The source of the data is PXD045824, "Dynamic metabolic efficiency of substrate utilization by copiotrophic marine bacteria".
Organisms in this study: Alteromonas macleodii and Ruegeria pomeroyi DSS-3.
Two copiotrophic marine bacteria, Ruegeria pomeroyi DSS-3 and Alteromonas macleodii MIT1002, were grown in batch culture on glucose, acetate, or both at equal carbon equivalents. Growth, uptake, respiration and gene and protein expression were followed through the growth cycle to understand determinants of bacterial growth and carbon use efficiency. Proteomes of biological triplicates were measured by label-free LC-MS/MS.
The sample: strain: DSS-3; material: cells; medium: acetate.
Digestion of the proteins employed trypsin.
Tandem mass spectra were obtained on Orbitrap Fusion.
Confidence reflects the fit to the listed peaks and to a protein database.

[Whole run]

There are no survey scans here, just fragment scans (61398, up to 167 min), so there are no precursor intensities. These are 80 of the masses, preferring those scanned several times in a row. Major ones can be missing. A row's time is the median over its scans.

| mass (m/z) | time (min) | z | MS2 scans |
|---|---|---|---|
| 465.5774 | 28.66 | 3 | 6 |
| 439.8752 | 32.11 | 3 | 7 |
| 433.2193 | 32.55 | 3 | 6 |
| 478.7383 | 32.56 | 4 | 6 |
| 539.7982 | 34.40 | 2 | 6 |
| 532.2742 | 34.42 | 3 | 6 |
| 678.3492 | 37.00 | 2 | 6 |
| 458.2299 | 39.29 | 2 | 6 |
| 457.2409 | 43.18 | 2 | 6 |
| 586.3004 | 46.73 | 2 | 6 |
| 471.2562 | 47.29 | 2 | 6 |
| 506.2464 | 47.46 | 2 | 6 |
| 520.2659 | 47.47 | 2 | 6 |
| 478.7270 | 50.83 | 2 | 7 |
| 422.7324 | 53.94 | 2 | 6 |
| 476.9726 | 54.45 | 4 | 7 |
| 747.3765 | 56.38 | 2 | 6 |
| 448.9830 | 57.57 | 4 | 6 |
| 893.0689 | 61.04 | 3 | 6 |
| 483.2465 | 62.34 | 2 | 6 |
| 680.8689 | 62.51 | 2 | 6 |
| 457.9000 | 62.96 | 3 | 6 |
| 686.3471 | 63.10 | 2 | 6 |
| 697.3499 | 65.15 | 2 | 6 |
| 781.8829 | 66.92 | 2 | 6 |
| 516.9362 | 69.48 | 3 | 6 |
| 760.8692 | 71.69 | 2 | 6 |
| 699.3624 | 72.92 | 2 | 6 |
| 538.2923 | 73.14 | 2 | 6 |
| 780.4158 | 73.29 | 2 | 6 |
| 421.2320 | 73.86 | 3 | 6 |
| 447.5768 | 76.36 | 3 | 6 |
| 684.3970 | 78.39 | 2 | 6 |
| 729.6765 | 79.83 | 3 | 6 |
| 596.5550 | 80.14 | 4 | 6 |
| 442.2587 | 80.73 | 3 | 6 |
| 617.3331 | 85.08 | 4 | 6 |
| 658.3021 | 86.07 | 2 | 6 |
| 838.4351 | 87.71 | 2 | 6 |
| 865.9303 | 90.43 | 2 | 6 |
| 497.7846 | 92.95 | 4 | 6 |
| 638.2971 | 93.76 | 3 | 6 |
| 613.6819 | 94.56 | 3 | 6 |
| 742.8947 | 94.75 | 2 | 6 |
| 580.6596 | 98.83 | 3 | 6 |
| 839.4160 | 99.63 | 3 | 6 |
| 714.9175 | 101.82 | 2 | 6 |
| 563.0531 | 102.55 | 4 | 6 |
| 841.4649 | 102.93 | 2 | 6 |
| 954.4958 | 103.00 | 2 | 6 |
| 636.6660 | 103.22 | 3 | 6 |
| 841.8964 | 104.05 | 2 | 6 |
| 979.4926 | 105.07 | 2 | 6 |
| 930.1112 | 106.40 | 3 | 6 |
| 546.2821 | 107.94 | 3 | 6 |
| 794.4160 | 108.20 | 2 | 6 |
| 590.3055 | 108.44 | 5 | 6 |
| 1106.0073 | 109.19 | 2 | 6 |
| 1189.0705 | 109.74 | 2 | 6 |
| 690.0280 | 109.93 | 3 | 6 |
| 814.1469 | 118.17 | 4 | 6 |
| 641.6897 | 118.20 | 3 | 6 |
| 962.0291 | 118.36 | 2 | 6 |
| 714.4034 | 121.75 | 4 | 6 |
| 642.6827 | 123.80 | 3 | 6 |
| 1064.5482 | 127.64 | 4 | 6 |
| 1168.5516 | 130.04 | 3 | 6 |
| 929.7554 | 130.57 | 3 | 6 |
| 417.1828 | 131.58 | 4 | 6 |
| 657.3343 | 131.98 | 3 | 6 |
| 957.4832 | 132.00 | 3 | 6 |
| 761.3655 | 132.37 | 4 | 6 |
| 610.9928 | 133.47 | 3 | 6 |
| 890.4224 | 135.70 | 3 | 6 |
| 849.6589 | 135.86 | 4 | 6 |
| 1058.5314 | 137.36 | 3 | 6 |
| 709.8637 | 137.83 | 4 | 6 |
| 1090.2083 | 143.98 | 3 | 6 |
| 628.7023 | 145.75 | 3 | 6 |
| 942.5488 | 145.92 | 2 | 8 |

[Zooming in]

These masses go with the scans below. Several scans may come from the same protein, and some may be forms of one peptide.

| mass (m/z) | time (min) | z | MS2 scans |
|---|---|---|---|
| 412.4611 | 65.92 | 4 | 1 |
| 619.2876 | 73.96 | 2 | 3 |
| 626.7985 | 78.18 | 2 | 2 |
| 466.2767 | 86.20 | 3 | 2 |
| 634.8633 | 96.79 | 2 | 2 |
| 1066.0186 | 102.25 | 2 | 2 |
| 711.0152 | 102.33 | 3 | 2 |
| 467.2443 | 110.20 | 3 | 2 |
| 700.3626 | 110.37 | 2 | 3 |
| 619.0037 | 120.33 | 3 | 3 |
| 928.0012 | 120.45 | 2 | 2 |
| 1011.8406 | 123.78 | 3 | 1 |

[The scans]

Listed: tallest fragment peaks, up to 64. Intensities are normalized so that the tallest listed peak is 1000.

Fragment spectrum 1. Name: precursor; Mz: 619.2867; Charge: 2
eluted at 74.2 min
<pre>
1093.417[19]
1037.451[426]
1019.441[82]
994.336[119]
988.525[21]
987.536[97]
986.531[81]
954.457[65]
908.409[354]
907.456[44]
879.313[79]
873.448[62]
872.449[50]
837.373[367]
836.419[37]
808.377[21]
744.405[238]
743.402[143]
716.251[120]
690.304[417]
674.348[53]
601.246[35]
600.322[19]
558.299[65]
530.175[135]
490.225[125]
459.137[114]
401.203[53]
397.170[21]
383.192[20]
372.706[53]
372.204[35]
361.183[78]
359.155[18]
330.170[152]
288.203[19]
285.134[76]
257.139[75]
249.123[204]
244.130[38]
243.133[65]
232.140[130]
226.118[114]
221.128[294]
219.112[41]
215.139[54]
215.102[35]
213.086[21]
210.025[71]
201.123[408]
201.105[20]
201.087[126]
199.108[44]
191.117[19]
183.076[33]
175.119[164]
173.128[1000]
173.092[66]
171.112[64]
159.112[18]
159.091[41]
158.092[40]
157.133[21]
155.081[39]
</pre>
ID: SIEAFAEEEGR
P(correct): 99%
Fragment ions:
ion	m/z
y1-NH3	158.09
EA-CO internal	173.09
a2	173.13
y1	175.12
EA-H2O internal	183.08
AF-CO internal	191.12
EA internal	201.09
b2	201.12
IE-CO internal	215.14
AF internal	219.11
y2	232.14
IE internal	243.13
b3	330.17
y3	361.18
b4-H2O	383.19
b4	401.20
y4	490.23
y6	690.30
y7	837.37
y8	908.41
y9-H2O	1019.44
y9	1037.45

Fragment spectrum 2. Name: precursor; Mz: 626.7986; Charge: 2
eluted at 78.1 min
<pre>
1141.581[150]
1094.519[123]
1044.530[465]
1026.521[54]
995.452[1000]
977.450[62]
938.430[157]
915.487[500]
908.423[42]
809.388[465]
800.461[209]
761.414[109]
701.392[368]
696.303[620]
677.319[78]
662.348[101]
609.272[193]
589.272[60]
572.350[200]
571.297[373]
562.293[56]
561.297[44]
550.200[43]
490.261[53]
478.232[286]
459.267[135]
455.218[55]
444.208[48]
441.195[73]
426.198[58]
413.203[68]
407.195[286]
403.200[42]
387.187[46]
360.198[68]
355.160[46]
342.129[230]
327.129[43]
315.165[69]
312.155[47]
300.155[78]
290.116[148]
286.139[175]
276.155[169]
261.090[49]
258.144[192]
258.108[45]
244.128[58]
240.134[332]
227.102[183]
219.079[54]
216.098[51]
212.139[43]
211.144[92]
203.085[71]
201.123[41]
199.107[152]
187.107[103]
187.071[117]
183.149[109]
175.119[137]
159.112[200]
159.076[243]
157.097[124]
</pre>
ID: ASVGEISMAMEK
P(correct): 99%
Fragment ions:
ion	m/z
VG internal	157.10
b2	159.08
SV-CO internal	159.11
GE internal	187.07
SV internal	187.11
IS internal	201.12
MA internal	203.09
SM internal	219.08
b3-H2O	240.13
SVG internal	244.13
b3	258.14
ME internal	261.09
y2	276.16
VGE internal	286.14
SMA internal	290.12
GEI internal	300.16
b4	315.17
GEIS internal	387.19
ISMA internal	403.20
y3	407.20
b5-H2O	426.20
b5	444.21
y4	478.23
y5	609.27
y6	696.30
y7	809.39
y8	938.43
b10	977.45
y9	995.45
y10	1094.52

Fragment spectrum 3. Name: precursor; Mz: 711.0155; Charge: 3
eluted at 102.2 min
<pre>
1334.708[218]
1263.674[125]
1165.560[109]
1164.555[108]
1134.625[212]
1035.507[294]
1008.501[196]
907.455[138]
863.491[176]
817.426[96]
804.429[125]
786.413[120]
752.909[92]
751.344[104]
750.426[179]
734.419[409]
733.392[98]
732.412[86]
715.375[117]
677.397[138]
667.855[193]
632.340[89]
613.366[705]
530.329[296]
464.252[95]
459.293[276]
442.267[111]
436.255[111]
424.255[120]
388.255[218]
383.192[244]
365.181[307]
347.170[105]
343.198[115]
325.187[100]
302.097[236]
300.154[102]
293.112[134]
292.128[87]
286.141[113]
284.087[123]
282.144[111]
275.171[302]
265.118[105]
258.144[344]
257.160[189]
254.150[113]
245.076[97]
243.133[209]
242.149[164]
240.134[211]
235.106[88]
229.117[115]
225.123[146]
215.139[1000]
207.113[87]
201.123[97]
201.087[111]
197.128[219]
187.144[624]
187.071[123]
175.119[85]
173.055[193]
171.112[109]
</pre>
ID: TLAGVYGAAYEGDEGFAAIQK
P(correct): 99%
Fragment ions:
ion	m/z
GD internal	173.06
EG internal	187.07
a2	187.14
b2-H2O	197.13
AY-CO internal	207.11
b2	215.14
AY internal	235.11
IQ internal	242.15
DE internal	245.08
y2-H2O	257.16
y2-NH3	258.14
YE-CO internal	265.12
y2	275.17
EGD-H2O internal	284.09
YGA internal	292.13
YE internal	293.11
EGD internal	302.10
b4-H2O	325.19
b4	343.20
GFAA internal	347.17
y3	388.26
b5-H2O	424.26
b5	442.27
y4	459.29
y5	530.33
y6	677.40
b8-H2O	715.38
b8	733.39
y7	734.42
b9-H2O	786.41
b9	804.43
y10	1035.51
y11	1164.56
y11 isotope	1165.56
Likely also present: EIGTVEGIAEGDVLHPLQQK [z=3] - b2 243.13, b3 300.15, y5 613.37, y6 750.43, y10 1134.63, y11 1263.67, y12 1334.71

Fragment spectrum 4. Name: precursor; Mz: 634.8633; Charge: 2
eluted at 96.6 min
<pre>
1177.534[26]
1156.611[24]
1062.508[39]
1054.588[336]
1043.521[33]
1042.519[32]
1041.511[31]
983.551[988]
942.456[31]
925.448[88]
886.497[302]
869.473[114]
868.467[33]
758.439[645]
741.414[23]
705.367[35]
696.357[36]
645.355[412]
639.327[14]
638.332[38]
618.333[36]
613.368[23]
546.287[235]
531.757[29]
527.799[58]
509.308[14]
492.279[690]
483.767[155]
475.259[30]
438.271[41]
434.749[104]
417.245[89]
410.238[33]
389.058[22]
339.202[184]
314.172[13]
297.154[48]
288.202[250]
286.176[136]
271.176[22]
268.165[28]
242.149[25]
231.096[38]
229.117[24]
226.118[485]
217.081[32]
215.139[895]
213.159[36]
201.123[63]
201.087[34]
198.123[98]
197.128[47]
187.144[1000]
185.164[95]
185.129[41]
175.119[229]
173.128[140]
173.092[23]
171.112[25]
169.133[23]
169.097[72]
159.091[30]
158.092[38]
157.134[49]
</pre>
ID: TLAPQLVEELR
P(correct): 99%
Fragment ions:
ion	m/z
LA-CO internal	157.13
y1-NH3	158.09
AP internal	169.10
y1	175.12
LA internal	185.13
LV-CO internal	185.16
a2	187.14
b2-H2O	197.13
PQ-CO internal	198.12
VE-CO internal	201.12
LV internal	213.16
b2	215.14
PQ internal	226.12
VE internal	229.12
QL internal	242.15
b3-H2O	268.17
y2-NH3	271.18
b3	286.18
y2	288.20
APQ internal	297.15
y5-H2O 2+	314.17
PQL internal	339.20
LAPQ internal	410.24
y3	417.25
y7-H2O 2+	434.75
PQLV internal	438.27
y8-NH3 2+	483.77
y8 2+	492.28
y9 2+	527.80
y4	546.29
y5	645.36
PQLVEE internal	696.36
y6-NH3	741.41
y6	758.44
y7-NH3	869.47
y7	886.50
y8	983.55
y9	1054.59

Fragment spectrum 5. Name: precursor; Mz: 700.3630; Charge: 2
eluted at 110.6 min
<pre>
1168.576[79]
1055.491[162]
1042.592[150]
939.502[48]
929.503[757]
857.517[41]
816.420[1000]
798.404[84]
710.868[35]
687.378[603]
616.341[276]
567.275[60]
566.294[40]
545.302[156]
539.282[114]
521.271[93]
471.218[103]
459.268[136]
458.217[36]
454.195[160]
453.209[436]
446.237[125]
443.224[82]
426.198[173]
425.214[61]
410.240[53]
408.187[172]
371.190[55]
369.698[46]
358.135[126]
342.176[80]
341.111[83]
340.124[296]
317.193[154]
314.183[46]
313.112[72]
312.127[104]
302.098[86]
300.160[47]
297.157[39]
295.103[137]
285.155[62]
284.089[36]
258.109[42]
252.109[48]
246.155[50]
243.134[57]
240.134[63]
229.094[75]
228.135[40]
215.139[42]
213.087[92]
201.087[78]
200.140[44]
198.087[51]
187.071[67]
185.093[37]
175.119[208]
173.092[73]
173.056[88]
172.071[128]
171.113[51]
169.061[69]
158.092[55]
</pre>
ID: EGGNLLEAAVEAAR
P(correct): 99%
Fragment ions:
ion	m/z
y1-NH3	158.09
b2-H2O	169.06
AV internal	171.11
GN internal	172.07
EA-CO internal	173.09
y1	175.12
b2	187.07
NL-CO internal	200.14
EA internal	201.09
LE-CO internal	215.14
NL internal	228.14
GGN internal	229.09
LE internal	243.13
y2	246.16
GNL internal	285.16
y3	317.19
b4-H2O	340.12
b4-NH3	341.11
GGNL internal	342.18
b4	358.14
EAAV internal	371.19
a5	443.22
y4	446.24
b5-H2O	453.21
b5-NH3	454.20
b5	471.22
y5	545.30
b6-H2O	566.29
b6-NH3	567.28
y6	616.34
y7	687.38
y8-H2O	798.40
y8	816.42
y9	929.50
y10	1042.59
Likely also present: DGEAASFGGHIGYNFDLGNR [z=3] - b2 173.06, b3 302.10, y4 459.27, y9 1055.49, y10 1168.58

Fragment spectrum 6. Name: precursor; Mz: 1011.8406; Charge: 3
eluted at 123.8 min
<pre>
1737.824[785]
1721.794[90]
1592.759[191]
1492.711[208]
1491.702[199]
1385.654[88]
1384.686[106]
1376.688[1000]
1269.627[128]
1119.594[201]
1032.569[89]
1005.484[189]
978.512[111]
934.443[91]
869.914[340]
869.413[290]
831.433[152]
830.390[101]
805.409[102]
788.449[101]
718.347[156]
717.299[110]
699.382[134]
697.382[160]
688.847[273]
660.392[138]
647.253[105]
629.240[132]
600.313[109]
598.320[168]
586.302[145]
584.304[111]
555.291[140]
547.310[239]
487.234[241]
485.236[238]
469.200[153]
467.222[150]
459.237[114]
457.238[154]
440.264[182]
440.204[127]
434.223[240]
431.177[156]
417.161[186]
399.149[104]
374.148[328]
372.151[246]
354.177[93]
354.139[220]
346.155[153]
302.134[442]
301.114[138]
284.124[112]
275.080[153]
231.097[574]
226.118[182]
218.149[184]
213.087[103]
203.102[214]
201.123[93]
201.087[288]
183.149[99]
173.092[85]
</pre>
ID: AGAGDIIVIC[+57.0215]GGVIPQQDYQFLYDHGVK
P(correct): 90%
Fragment ions:
ion	m/z
C[+57.0215]GG internal	275.08
GAGD internal	301.11
b5-H2O	354.14
PQQ internal	354.18
b5	372.15
C[+57.0215]GGV internal	374.15
y4	440.26
a6	457.24
b6-H2O	467.22
b6	485.24
y5	555.29
b7	598.32
b8	697.38
y6	718.35
y7	831.43
y14 2+	869.41
y14 2+ isotope	869.91
y8	978.51
y10	1269.63
b26-H2O 2+	1385.65
y14	1737.82
Likely also present: TEAETDPC[+57.0215]SMLQILTDAK [z=2] - y2 218.15, b2 231.10, b3 302.13, b4 431.18, y4 434.22, y5 547.31, b6 647.25, y6 660.39, y7 788.45, y12 1376.69, y14 1592.76

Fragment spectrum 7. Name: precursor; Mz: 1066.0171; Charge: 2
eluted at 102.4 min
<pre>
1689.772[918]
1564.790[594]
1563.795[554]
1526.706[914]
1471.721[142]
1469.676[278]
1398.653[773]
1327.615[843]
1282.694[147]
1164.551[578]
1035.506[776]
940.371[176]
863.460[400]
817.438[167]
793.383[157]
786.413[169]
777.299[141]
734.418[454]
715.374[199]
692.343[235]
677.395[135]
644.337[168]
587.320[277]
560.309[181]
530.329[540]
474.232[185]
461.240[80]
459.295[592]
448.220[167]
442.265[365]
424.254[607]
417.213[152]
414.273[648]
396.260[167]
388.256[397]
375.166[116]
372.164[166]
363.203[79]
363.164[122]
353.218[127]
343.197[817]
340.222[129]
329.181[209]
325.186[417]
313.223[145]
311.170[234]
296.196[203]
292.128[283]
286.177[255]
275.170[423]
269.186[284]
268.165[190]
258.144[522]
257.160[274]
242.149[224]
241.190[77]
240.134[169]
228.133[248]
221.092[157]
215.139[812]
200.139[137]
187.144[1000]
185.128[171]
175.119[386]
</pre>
The same neutral mass as scan 3, in a different charge state and at about the same time. Shared peaks include that scan's y2, y3, y4, y5, y6, y7, y10 and y11.
ID: TLAGVYGAAYEGDEGFAAIQK
P(correct): 99%
Fragment ions:
ion	m/z
LA internal	185.13
a2	187.14
b2	215.14
YG internal	221.09
AGV internal	228.13
IQ internal	242.15
y2-H2O	257.16
y2-NH3	258.14
b3-H2O	268.17
y2	275.17
b3	286.18
YGA internal	292.13
b4-H2O	325.19
b4	343.20
YGAA internal	363.16
y3	388.26
a5	414.27
b5-H2O	424.25
b5	442.27
y4	459.30
y5	530.33
b6-H2O	587.32
b7-H2O	644.34
y6	677.40
b8-H2O	715.37
y7	734.42
b9-H2O	786.41
y8	863.46
y10	1035.51
y11	1164.55
y12	1327.62
y13	1398.65
y14	1469.68
y15	1526.71
y16	1689.77

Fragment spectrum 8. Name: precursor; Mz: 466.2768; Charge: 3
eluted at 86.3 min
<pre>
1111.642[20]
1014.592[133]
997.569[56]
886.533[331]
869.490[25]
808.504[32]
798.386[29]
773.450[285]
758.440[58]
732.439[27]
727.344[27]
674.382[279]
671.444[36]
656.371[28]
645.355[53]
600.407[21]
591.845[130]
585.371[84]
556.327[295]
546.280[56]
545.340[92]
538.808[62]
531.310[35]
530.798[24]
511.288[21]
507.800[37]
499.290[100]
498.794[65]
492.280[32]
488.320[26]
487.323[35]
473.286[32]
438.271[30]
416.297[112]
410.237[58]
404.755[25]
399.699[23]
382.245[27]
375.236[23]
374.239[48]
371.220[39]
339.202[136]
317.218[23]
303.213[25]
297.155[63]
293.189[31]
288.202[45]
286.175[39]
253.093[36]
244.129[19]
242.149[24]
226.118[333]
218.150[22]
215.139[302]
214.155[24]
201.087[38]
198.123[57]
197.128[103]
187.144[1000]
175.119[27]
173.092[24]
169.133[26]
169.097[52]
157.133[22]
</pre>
Against scan 4, the neutral mass is about 128.10 Da heavier. Recurring here: scan 4's b2 and b3. Shifted by that mass: that scan's y1 to 303.21 (y2 here), y2 to 416.30 (y3 here), y3 to 545.34 (y4 here), y4 to 674.38 (y5 here), y5 to 773.45 (y6 here).
ID: TLAPQLVEELRK
P(correct): 99%
Fragment ions:
ion	m/z
AP internal	169.10
a2	187.14
b2-H2O	197.13
PQ-CO internal	198.12
QL-CO internal	214.16
b2	215.14
PQ internal	226.12
QL internal	242.15
b3	286.18
APQ internal	297.16
y2	303.21
PQL internal	339.20
y9 3+	371.22
LAPQ internal	410.24
y3	416.30
PQLV internal	438.27
y8-H2O 2+	498.79
y8-NH3 2+	499.29
y8 2+	507.80
b5	511.29
y4	545.34
y9 2+	556.33
y10 2+	591.85
y5-H2O	656.37
y5	674.38
y6	773.45
y7	886.53
y8-NH3	997.57
y8	1014.59
y9	1111.64

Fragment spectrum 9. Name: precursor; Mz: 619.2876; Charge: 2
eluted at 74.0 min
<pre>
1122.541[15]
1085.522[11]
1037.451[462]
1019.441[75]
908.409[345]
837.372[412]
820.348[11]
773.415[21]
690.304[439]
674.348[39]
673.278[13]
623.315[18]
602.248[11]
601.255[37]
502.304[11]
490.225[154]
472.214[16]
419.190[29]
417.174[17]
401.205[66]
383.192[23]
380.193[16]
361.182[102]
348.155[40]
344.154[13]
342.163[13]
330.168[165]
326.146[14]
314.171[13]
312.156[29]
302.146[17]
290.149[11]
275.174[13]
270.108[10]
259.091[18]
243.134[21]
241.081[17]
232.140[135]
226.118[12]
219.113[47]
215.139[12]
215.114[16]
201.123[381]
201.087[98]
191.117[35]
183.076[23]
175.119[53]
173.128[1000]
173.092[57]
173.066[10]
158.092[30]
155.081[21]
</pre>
Same precursor as scan 1 and at about the same time. The peaks in common include that scan's y1, y2, y3, y4, y6, y7, y8 and y9.
ID: SIEAFAEEEGR
P(correct): 99%
Fragment ions:
ion	m/z
y1-NH3	158.09
EA-CO internal	173.09
a2	173.13
y1	175.12
EA-H2O internal	183.08
AF-CO internal	191.12
EA internal	201.09
b2	201.12
y2-NH3	215.11
IE-CO internal	215.14
AF internal	219.11
y2	232.14
EE-H2O internal	241.08
IE internal	243.13
EE internal	259.09
AFA internal	290.15
b3-H2O	312.16
IEA internal	314.17
b3	330.17
y3-NH3	344.15
EAF internal	348.16
y3	361.18
b4-H2O	383.19
b4	401.21
y7 2+	419.19
y4-H2O	472.21
y4	490.23
y5-H2O	601.26
y6-NH3	673.28
y6	690.30
y7-NH3	820.35
y7	837.37
y8	908.41
y9-H2O	1019.44
y9	1037.45
Likely also present: DKLEHLGYEVGDNQLK [z=3] - b5 623.32, y6 674.35, y7 773.42, b9 1085.52, y10 1122.54

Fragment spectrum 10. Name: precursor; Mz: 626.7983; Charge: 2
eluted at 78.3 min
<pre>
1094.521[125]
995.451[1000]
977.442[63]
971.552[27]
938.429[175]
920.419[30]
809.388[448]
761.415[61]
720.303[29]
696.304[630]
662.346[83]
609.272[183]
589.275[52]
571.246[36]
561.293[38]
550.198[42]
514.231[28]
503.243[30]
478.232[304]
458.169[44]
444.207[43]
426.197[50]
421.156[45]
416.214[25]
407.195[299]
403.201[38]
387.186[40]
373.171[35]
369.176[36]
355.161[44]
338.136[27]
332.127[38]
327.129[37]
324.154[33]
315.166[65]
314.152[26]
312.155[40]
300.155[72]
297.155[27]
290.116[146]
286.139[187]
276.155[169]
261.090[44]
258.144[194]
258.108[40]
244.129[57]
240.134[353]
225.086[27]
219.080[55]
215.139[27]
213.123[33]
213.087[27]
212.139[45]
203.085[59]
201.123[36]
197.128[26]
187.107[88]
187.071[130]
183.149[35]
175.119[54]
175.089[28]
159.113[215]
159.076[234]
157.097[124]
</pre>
The same precursor as scan 2 and at about the same time. The peaks in common include that scan's y3, y4, y5, y6, y7, y8, y9 and y10.
ID: ASVGEISMAMEK
P(correct): 99%
Fragment ions:
ion	m/z
VG internal	157.10
b2	159.08
SV-CO internal	159.11
MA-CO internal	175.09
GE internal	187.07
SV internal	187.11
IS internal	201.12
MA internal	203.09
SM internal	219.08
b3-H2O	240.13
SVG internal	244.13
b3	258.14
ME internal	261.09
y2	276.16
VGE internal	286.14
SMA internal	290.12
b4-H2O	297.16
GEI internal	300.16
b4	315.17
AME internal	332.13
SVGE internal	373.17
GEIS internal	387.19
ISMA internal	403.20
y3	407.20
a5	416.21
SMAM internal	421.16
b5-H2O	426.20
b5	444.21
y4	478.23
y5	609.27
y6	696.30
y7	809.39
y8-H2O	920.42
y8	938.43
b10	977.44
y9	995.45
y10	1094.52

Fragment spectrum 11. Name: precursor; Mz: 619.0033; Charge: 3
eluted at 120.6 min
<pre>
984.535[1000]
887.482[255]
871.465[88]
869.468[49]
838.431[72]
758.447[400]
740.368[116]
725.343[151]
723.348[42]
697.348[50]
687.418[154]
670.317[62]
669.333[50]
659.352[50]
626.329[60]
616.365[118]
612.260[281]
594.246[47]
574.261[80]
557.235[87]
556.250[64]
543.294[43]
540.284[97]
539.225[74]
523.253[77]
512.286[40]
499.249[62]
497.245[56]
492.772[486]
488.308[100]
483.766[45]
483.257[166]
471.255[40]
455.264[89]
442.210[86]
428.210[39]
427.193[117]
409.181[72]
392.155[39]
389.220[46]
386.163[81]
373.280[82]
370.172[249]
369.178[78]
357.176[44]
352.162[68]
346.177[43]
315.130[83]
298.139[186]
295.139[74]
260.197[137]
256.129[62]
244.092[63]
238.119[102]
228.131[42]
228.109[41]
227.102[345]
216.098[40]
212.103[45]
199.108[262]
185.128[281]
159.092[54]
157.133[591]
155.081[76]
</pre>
ID: AIFGPGTNIPEAAQDILK
P(correct): 99%
Fragment ions:
ion	m/z
GP internal	155.08
a2	157.13
b2	185.13
PE-CO internal	199.11
GPG internal	212.10
TN internal	216.10
PE internal	227.10
PGT-H2O internal	238.12
QD internal	244.09
PGT internal	256.13
y2	260.20
PEA internal	298.14
AQD internal	315.13
QDI internal	357.18
PEAA internal	369.18
PGTN internal	370.17
y3	373.28
b4	389.22
PGTNI internal	483.26
y9-H2O 2+	483.77
y4	488.31
y9 2+	492.77
b6	543.29
PEAAQD internal	612.26
y5	616.37
b7-H2O	626.33
b8-H2O	740.37
y7	758.45
y8-H2O	869.47
b9	871.47
y8	887.48
y9	984.54

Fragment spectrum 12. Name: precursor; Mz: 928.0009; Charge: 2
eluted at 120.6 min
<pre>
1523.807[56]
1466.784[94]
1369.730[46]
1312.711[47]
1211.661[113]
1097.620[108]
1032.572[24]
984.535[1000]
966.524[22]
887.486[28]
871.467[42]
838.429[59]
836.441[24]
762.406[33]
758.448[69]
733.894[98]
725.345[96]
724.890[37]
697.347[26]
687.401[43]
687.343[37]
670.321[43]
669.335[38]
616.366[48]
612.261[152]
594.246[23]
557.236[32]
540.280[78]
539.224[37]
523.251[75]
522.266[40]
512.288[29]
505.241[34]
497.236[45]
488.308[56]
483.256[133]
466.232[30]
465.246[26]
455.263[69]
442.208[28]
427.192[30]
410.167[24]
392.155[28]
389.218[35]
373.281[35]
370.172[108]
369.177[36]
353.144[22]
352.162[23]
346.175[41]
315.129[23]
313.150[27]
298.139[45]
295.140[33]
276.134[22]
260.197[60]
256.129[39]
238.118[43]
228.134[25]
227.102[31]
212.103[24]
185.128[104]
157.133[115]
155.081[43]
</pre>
Same neutral mass as scan 11, at another charge and at about the same time. Shared peaks include that scan's b4, b9, y2, y3, y4, y5, y8 and y9.
ID: AIFGPGTNIPEAAQDILK
P(correct): 99%
Fragment ions:
ion	m/z
GP internal	155.08
a2	157.13
b2	185.13
GPG internal	212.10
PE internal	227.10
NI internal	228.13
PGT-H2O internal	238.12
PGT internal	256.13
y2	260.20
PEA internal	298.14
GPGT internal	313.15
AQD internal	315.13
PEAA internal	369.18
PGTN internal	370.17
y3	373.28
b4	389.22
PGTNI internal	483.26
y4	488.31
PEAAQ internal	497.24
PEAAQD internal	612.26
y5	616.37
y6	687.40
y14-H2O 2+	724.89
y14 2+	733.89
y15 2+	762.41
b9	871.47
y8	887.49
y9-H2O	966.52
y9	984.54
y10	1097.62
y11	1211.66
y12	1312.71
y13	1369.73
y14	1466.78
y15	1523.81

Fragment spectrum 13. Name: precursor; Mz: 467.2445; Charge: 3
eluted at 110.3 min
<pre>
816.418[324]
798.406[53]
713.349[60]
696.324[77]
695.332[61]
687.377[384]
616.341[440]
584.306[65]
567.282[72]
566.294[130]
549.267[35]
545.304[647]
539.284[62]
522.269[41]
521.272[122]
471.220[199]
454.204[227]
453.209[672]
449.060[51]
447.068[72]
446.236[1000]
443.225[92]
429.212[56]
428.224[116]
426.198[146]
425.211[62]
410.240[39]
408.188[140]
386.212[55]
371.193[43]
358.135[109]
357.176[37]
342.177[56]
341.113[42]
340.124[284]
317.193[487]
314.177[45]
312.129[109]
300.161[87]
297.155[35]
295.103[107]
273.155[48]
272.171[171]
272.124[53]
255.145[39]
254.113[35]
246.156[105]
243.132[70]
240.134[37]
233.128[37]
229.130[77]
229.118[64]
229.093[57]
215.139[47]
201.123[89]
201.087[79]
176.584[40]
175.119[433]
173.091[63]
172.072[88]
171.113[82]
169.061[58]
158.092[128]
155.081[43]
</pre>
Same neutral mass as scan 5, at another charge and at about the same time. Shared peaks include that scan's y1, y2, y3, y4, y5, y6, y7 and y8.
ID: EGGNLLEAAVEAAR
P(correct): 99%
Fragment ions:
ion	m/z
y1-NH3	158.09
b2-H2O	169.06
AV internal	171.11
GN internal	172.07
EA-CO internal	173.09
y1	175.12
EA internal	201.09
VE-CO internal	201.12
LE-CO internal	215.14
GGN internal	229.09
VE internal	229.12
y2-NH3	229.13
LE internal	243.13
y2	246.16
EAA-H2O internal	254.11
EAA internal	272.12
y5 2+	273.16
y3	317.19
b4-H2O	340.12
b4-NH3	341.11
GGNL internal	342.18
b4	358.14
EAAV internal	371.19
y4-H2O	428.22
y4-NH3	429.21
a5	443.23
y4	446.24
b5-H2O	453.21
b5	471.22
y5	545.30
b6-H2O	566.29
b6-NH3	567.28
b6	584.31
y6	616.34
y7	687.38
b7-H2O	695.33
b7-NH3	696.32
b7	713.35
y8-H2O	798.41
y8	816.42

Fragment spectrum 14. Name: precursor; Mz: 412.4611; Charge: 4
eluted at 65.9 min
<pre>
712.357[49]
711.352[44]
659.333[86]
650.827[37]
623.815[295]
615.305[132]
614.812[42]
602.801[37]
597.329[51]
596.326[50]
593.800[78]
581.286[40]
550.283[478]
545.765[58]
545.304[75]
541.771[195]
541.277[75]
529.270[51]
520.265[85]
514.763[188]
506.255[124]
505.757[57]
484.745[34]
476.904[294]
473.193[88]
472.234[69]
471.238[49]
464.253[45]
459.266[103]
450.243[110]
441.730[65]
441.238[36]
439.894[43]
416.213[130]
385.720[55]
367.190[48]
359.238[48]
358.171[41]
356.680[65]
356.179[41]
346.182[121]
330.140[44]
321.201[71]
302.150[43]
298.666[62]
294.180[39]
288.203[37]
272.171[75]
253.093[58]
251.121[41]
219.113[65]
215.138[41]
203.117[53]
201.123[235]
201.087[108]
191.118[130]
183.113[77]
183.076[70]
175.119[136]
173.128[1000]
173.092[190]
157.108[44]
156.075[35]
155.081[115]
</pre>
Relative to scan 9, this peptide measures about 409.25 Da heavier. The peaks in common include scan 9's b2 and y1. Moved by the same mass, divided by the ion's charge: scan 9's y7 2+ to 623.82 (y10 2+ here).
ID: SIEAFAEEEGRRPR
P(correct): 99%
Fragment ions:
ion	m/z
y1-H2O	157.11
EA-CO internal	173.09
a2	173.13
y1	175.12
EA-H2O internal	183.08
b2-H2O	183.11
AF-CO internal	191.12
EA internal	201.09
b2	201.12
AF internal	219.11
y2	272.17
y5 2+	321.20
y9 3+	367.19
y6 2+	385.72
y10 3+	416.21
y11 3+	439.89
y7-H2O 2+	441.24
y7-NH3 2+	441.73
y7 2+	450.24
y8-H2O 2+	505.76
y8-NH3 2+	506.26
y8 2+	514.76
y9-H2O 2+	541.28
y9-NH3 2+	541.77
y9 2+	550.28
y10-H2O 2+	614.81
y10-NH3 2+	615.31
y10 2+	623.82
y11-NH3 2+	650.83
y11 2+	659.33

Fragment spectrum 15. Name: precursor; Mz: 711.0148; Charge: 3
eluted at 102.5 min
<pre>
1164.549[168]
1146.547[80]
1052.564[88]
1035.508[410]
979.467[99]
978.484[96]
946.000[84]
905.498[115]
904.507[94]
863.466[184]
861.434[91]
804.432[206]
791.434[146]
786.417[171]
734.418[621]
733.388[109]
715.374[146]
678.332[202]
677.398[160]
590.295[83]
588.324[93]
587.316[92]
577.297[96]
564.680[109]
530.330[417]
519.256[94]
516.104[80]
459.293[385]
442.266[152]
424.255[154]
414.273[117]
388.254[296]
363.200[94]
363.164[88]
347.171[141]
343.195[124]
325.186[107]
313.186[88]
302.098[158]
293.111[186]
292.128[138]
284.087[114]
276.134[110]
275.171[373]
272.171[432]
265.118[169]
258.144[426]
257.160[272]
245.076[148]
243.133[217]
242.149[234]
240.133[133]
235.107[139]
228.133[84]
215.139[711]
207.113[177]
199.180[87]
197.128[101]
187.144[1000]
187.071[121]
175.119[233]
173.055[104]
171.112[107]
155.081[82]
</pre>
Same precursor as scan 3 and at about the same time. The peaks in common include scan 3's y2, y3, y4, y5, y6, y7, y10 and y11.
ID: TLAGVYGAAYEGDEGFAAIQK
P(correct): 99%
Fragment ions:
ion	m/z
GD internal	173.06
EG internal	187.07
a2	187.14
b2-H2O	197.13
AY-CO internal	207.11
b2	215.14
AGV internal	228.13
AY internal	235.11
IQ internal	242.15
DE internal	245.08
y2-H2O	257.16
y2-NH3	258.14
YE-CO internal	265.12
y2	275.17
GFA internal	276.13
EGD-H2O internal	284.09
YGA internal	292.13
YE internal	293.11
EGD internal	302.10
AIQ internal	313.19
b4-H2O	325.19
b4	343.20
GFAA internal	347.17
YGAA internal	363.16
y3	388.25
a5	414.27
b5-H2O	424.26
b5	442.27
y4	459.29
y5	530.33
b6-H2O	587.32
y6	677.40
b8-H2O	715.37
b8	733.39
y7	734.42
b9-H2O	786.42
b9	804.43
y8	863.47
y9	978.48
y10	1035.51
y11-H2O	1146.55
y11	1164.55

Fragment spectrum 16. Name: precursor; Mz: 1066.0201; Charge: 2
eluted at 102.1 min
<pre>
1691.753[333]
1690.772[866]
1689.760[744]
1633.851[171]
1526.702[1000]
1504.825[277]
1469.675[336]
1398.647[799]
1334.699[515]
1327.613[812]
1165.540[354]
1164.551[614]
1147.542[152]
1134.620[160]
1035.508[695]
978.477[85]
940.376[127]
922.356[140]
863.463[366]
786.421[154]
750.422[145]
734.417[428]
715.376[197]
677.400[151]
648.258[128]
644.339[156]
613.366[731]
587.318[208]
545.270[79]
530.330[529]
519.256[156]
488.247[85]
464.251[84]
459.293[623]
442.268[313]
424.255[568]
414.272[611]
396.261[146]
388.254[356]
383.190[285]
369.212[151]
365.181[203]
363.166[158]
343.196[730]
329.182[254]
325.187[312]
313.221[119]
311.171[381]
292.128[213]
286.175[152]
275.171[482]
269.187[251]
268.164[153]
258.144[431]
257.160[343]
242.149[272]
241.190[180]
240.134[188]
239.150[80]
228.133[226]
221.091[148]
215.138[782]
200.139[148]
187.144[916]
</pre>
Same neutral mass as scan 3, at another charge and at about the same time. Recurring here: scan 3's y2, y3, y4, y5, y6, y7, y10 and y11.
ID: TLAGVYGAAYEGDEGFAAIQK
P(correct): 99%
Fragment ions:
ion	m/z
a2	187.14
b2	215.14
YG internal	221.09
AGV internal	228.13
IQ internal	242.15
y2-H2O	257.16
y2-NH3	258.14
b3-H2O	268.16
y2	275.17
b3	286.18
YGA internal	292.13
b4-H2O	325.19
b4	343.20
YGAA internal	363.17
y3	388.25
a5	414.27
b5-H2O	424.26
b5	442.27
y4	459.29
y5	530.33
b6-H2O	587.32
b7-H2O	644.34
y6	677.40
b8-H2O	715.38
y7	734.42
b9-H2O	786.42
y8	863.46
y9	978.48
y10	1035.51
y11	1164.55
y12	1327.61
y13	1398.65
y14	1469.68
y15	1526.70
y16	1689.76
y16 isotope	1690.77

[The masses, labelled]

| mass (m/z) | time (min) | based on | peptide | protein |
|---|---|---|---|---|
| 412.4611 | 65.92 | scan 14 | SIEAFAEEEGRRPR | Methylmalonyl-CoA mutase (Q5LUE9) |
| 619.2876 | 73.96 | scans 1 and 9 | SIEAFAEEEGR | Methylmalonyl-CoA mutase (Q5LUE9) |
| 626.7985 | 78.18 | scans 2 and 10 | ASVGEISMAMEK | Methylmalonyl-CoA mutase (Q5LUE9) |
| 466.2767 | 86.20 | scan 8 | TLAPQLVEELRK | Methylmalonyl-CoA mutase (Q5LUE9) |
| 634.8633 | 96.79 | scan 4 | TLAPQLVEELR | Methylmalonyl-CoA mutase (Q5LUE9) |
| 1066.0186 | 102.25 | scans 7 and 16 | TLAGVYGAAYEGDEGFAAIQK | Methylmalonyl-CoA mutase (Q5LUE9) |
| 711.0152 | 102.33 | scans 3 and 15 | TLAGVYGAAYEGDEGFAAIQK | Methylmalonyl-CoA mutase (Q5LUE9) |
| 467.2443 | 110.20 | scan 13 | EGGNLLEAAVEAAR | Methylmalonyl-CoA mutase (Q5LUE9) |
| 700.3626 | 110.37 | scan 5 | EGGNLLEAAVEAAR | Methylmalonyl-CoA mutase (Q5LUE9) |
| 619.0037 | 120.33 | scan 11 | AIFGPGTNIPEAAQDILK | Methylmalonyl-CoA mutase (Q5LUE9) |
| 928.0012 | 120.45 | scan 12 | AIFGPGTNIPEAAQDILK | Methylmalonyl-CoA mutase (Q5LUE9) |
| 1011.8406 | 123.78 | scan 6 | AGAGDIIVIC[+57.0215]GGVIPQQDYQFLYDHGVK | Methylmalonyl-CoA mutase (Q5LUE9) |

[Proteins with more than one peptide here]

- Scans 1, 2, 3, 4, 5, 6, 7, 8, 9, 10, 11, 12, 13, 14, 15 and 16: 9 peptides of Methylmalonyl-CoA mutase (SPO1105, Q5LUE9). These scans cover residues 508-521, 524-535, 546-580 and 644-701 of its 709 residues.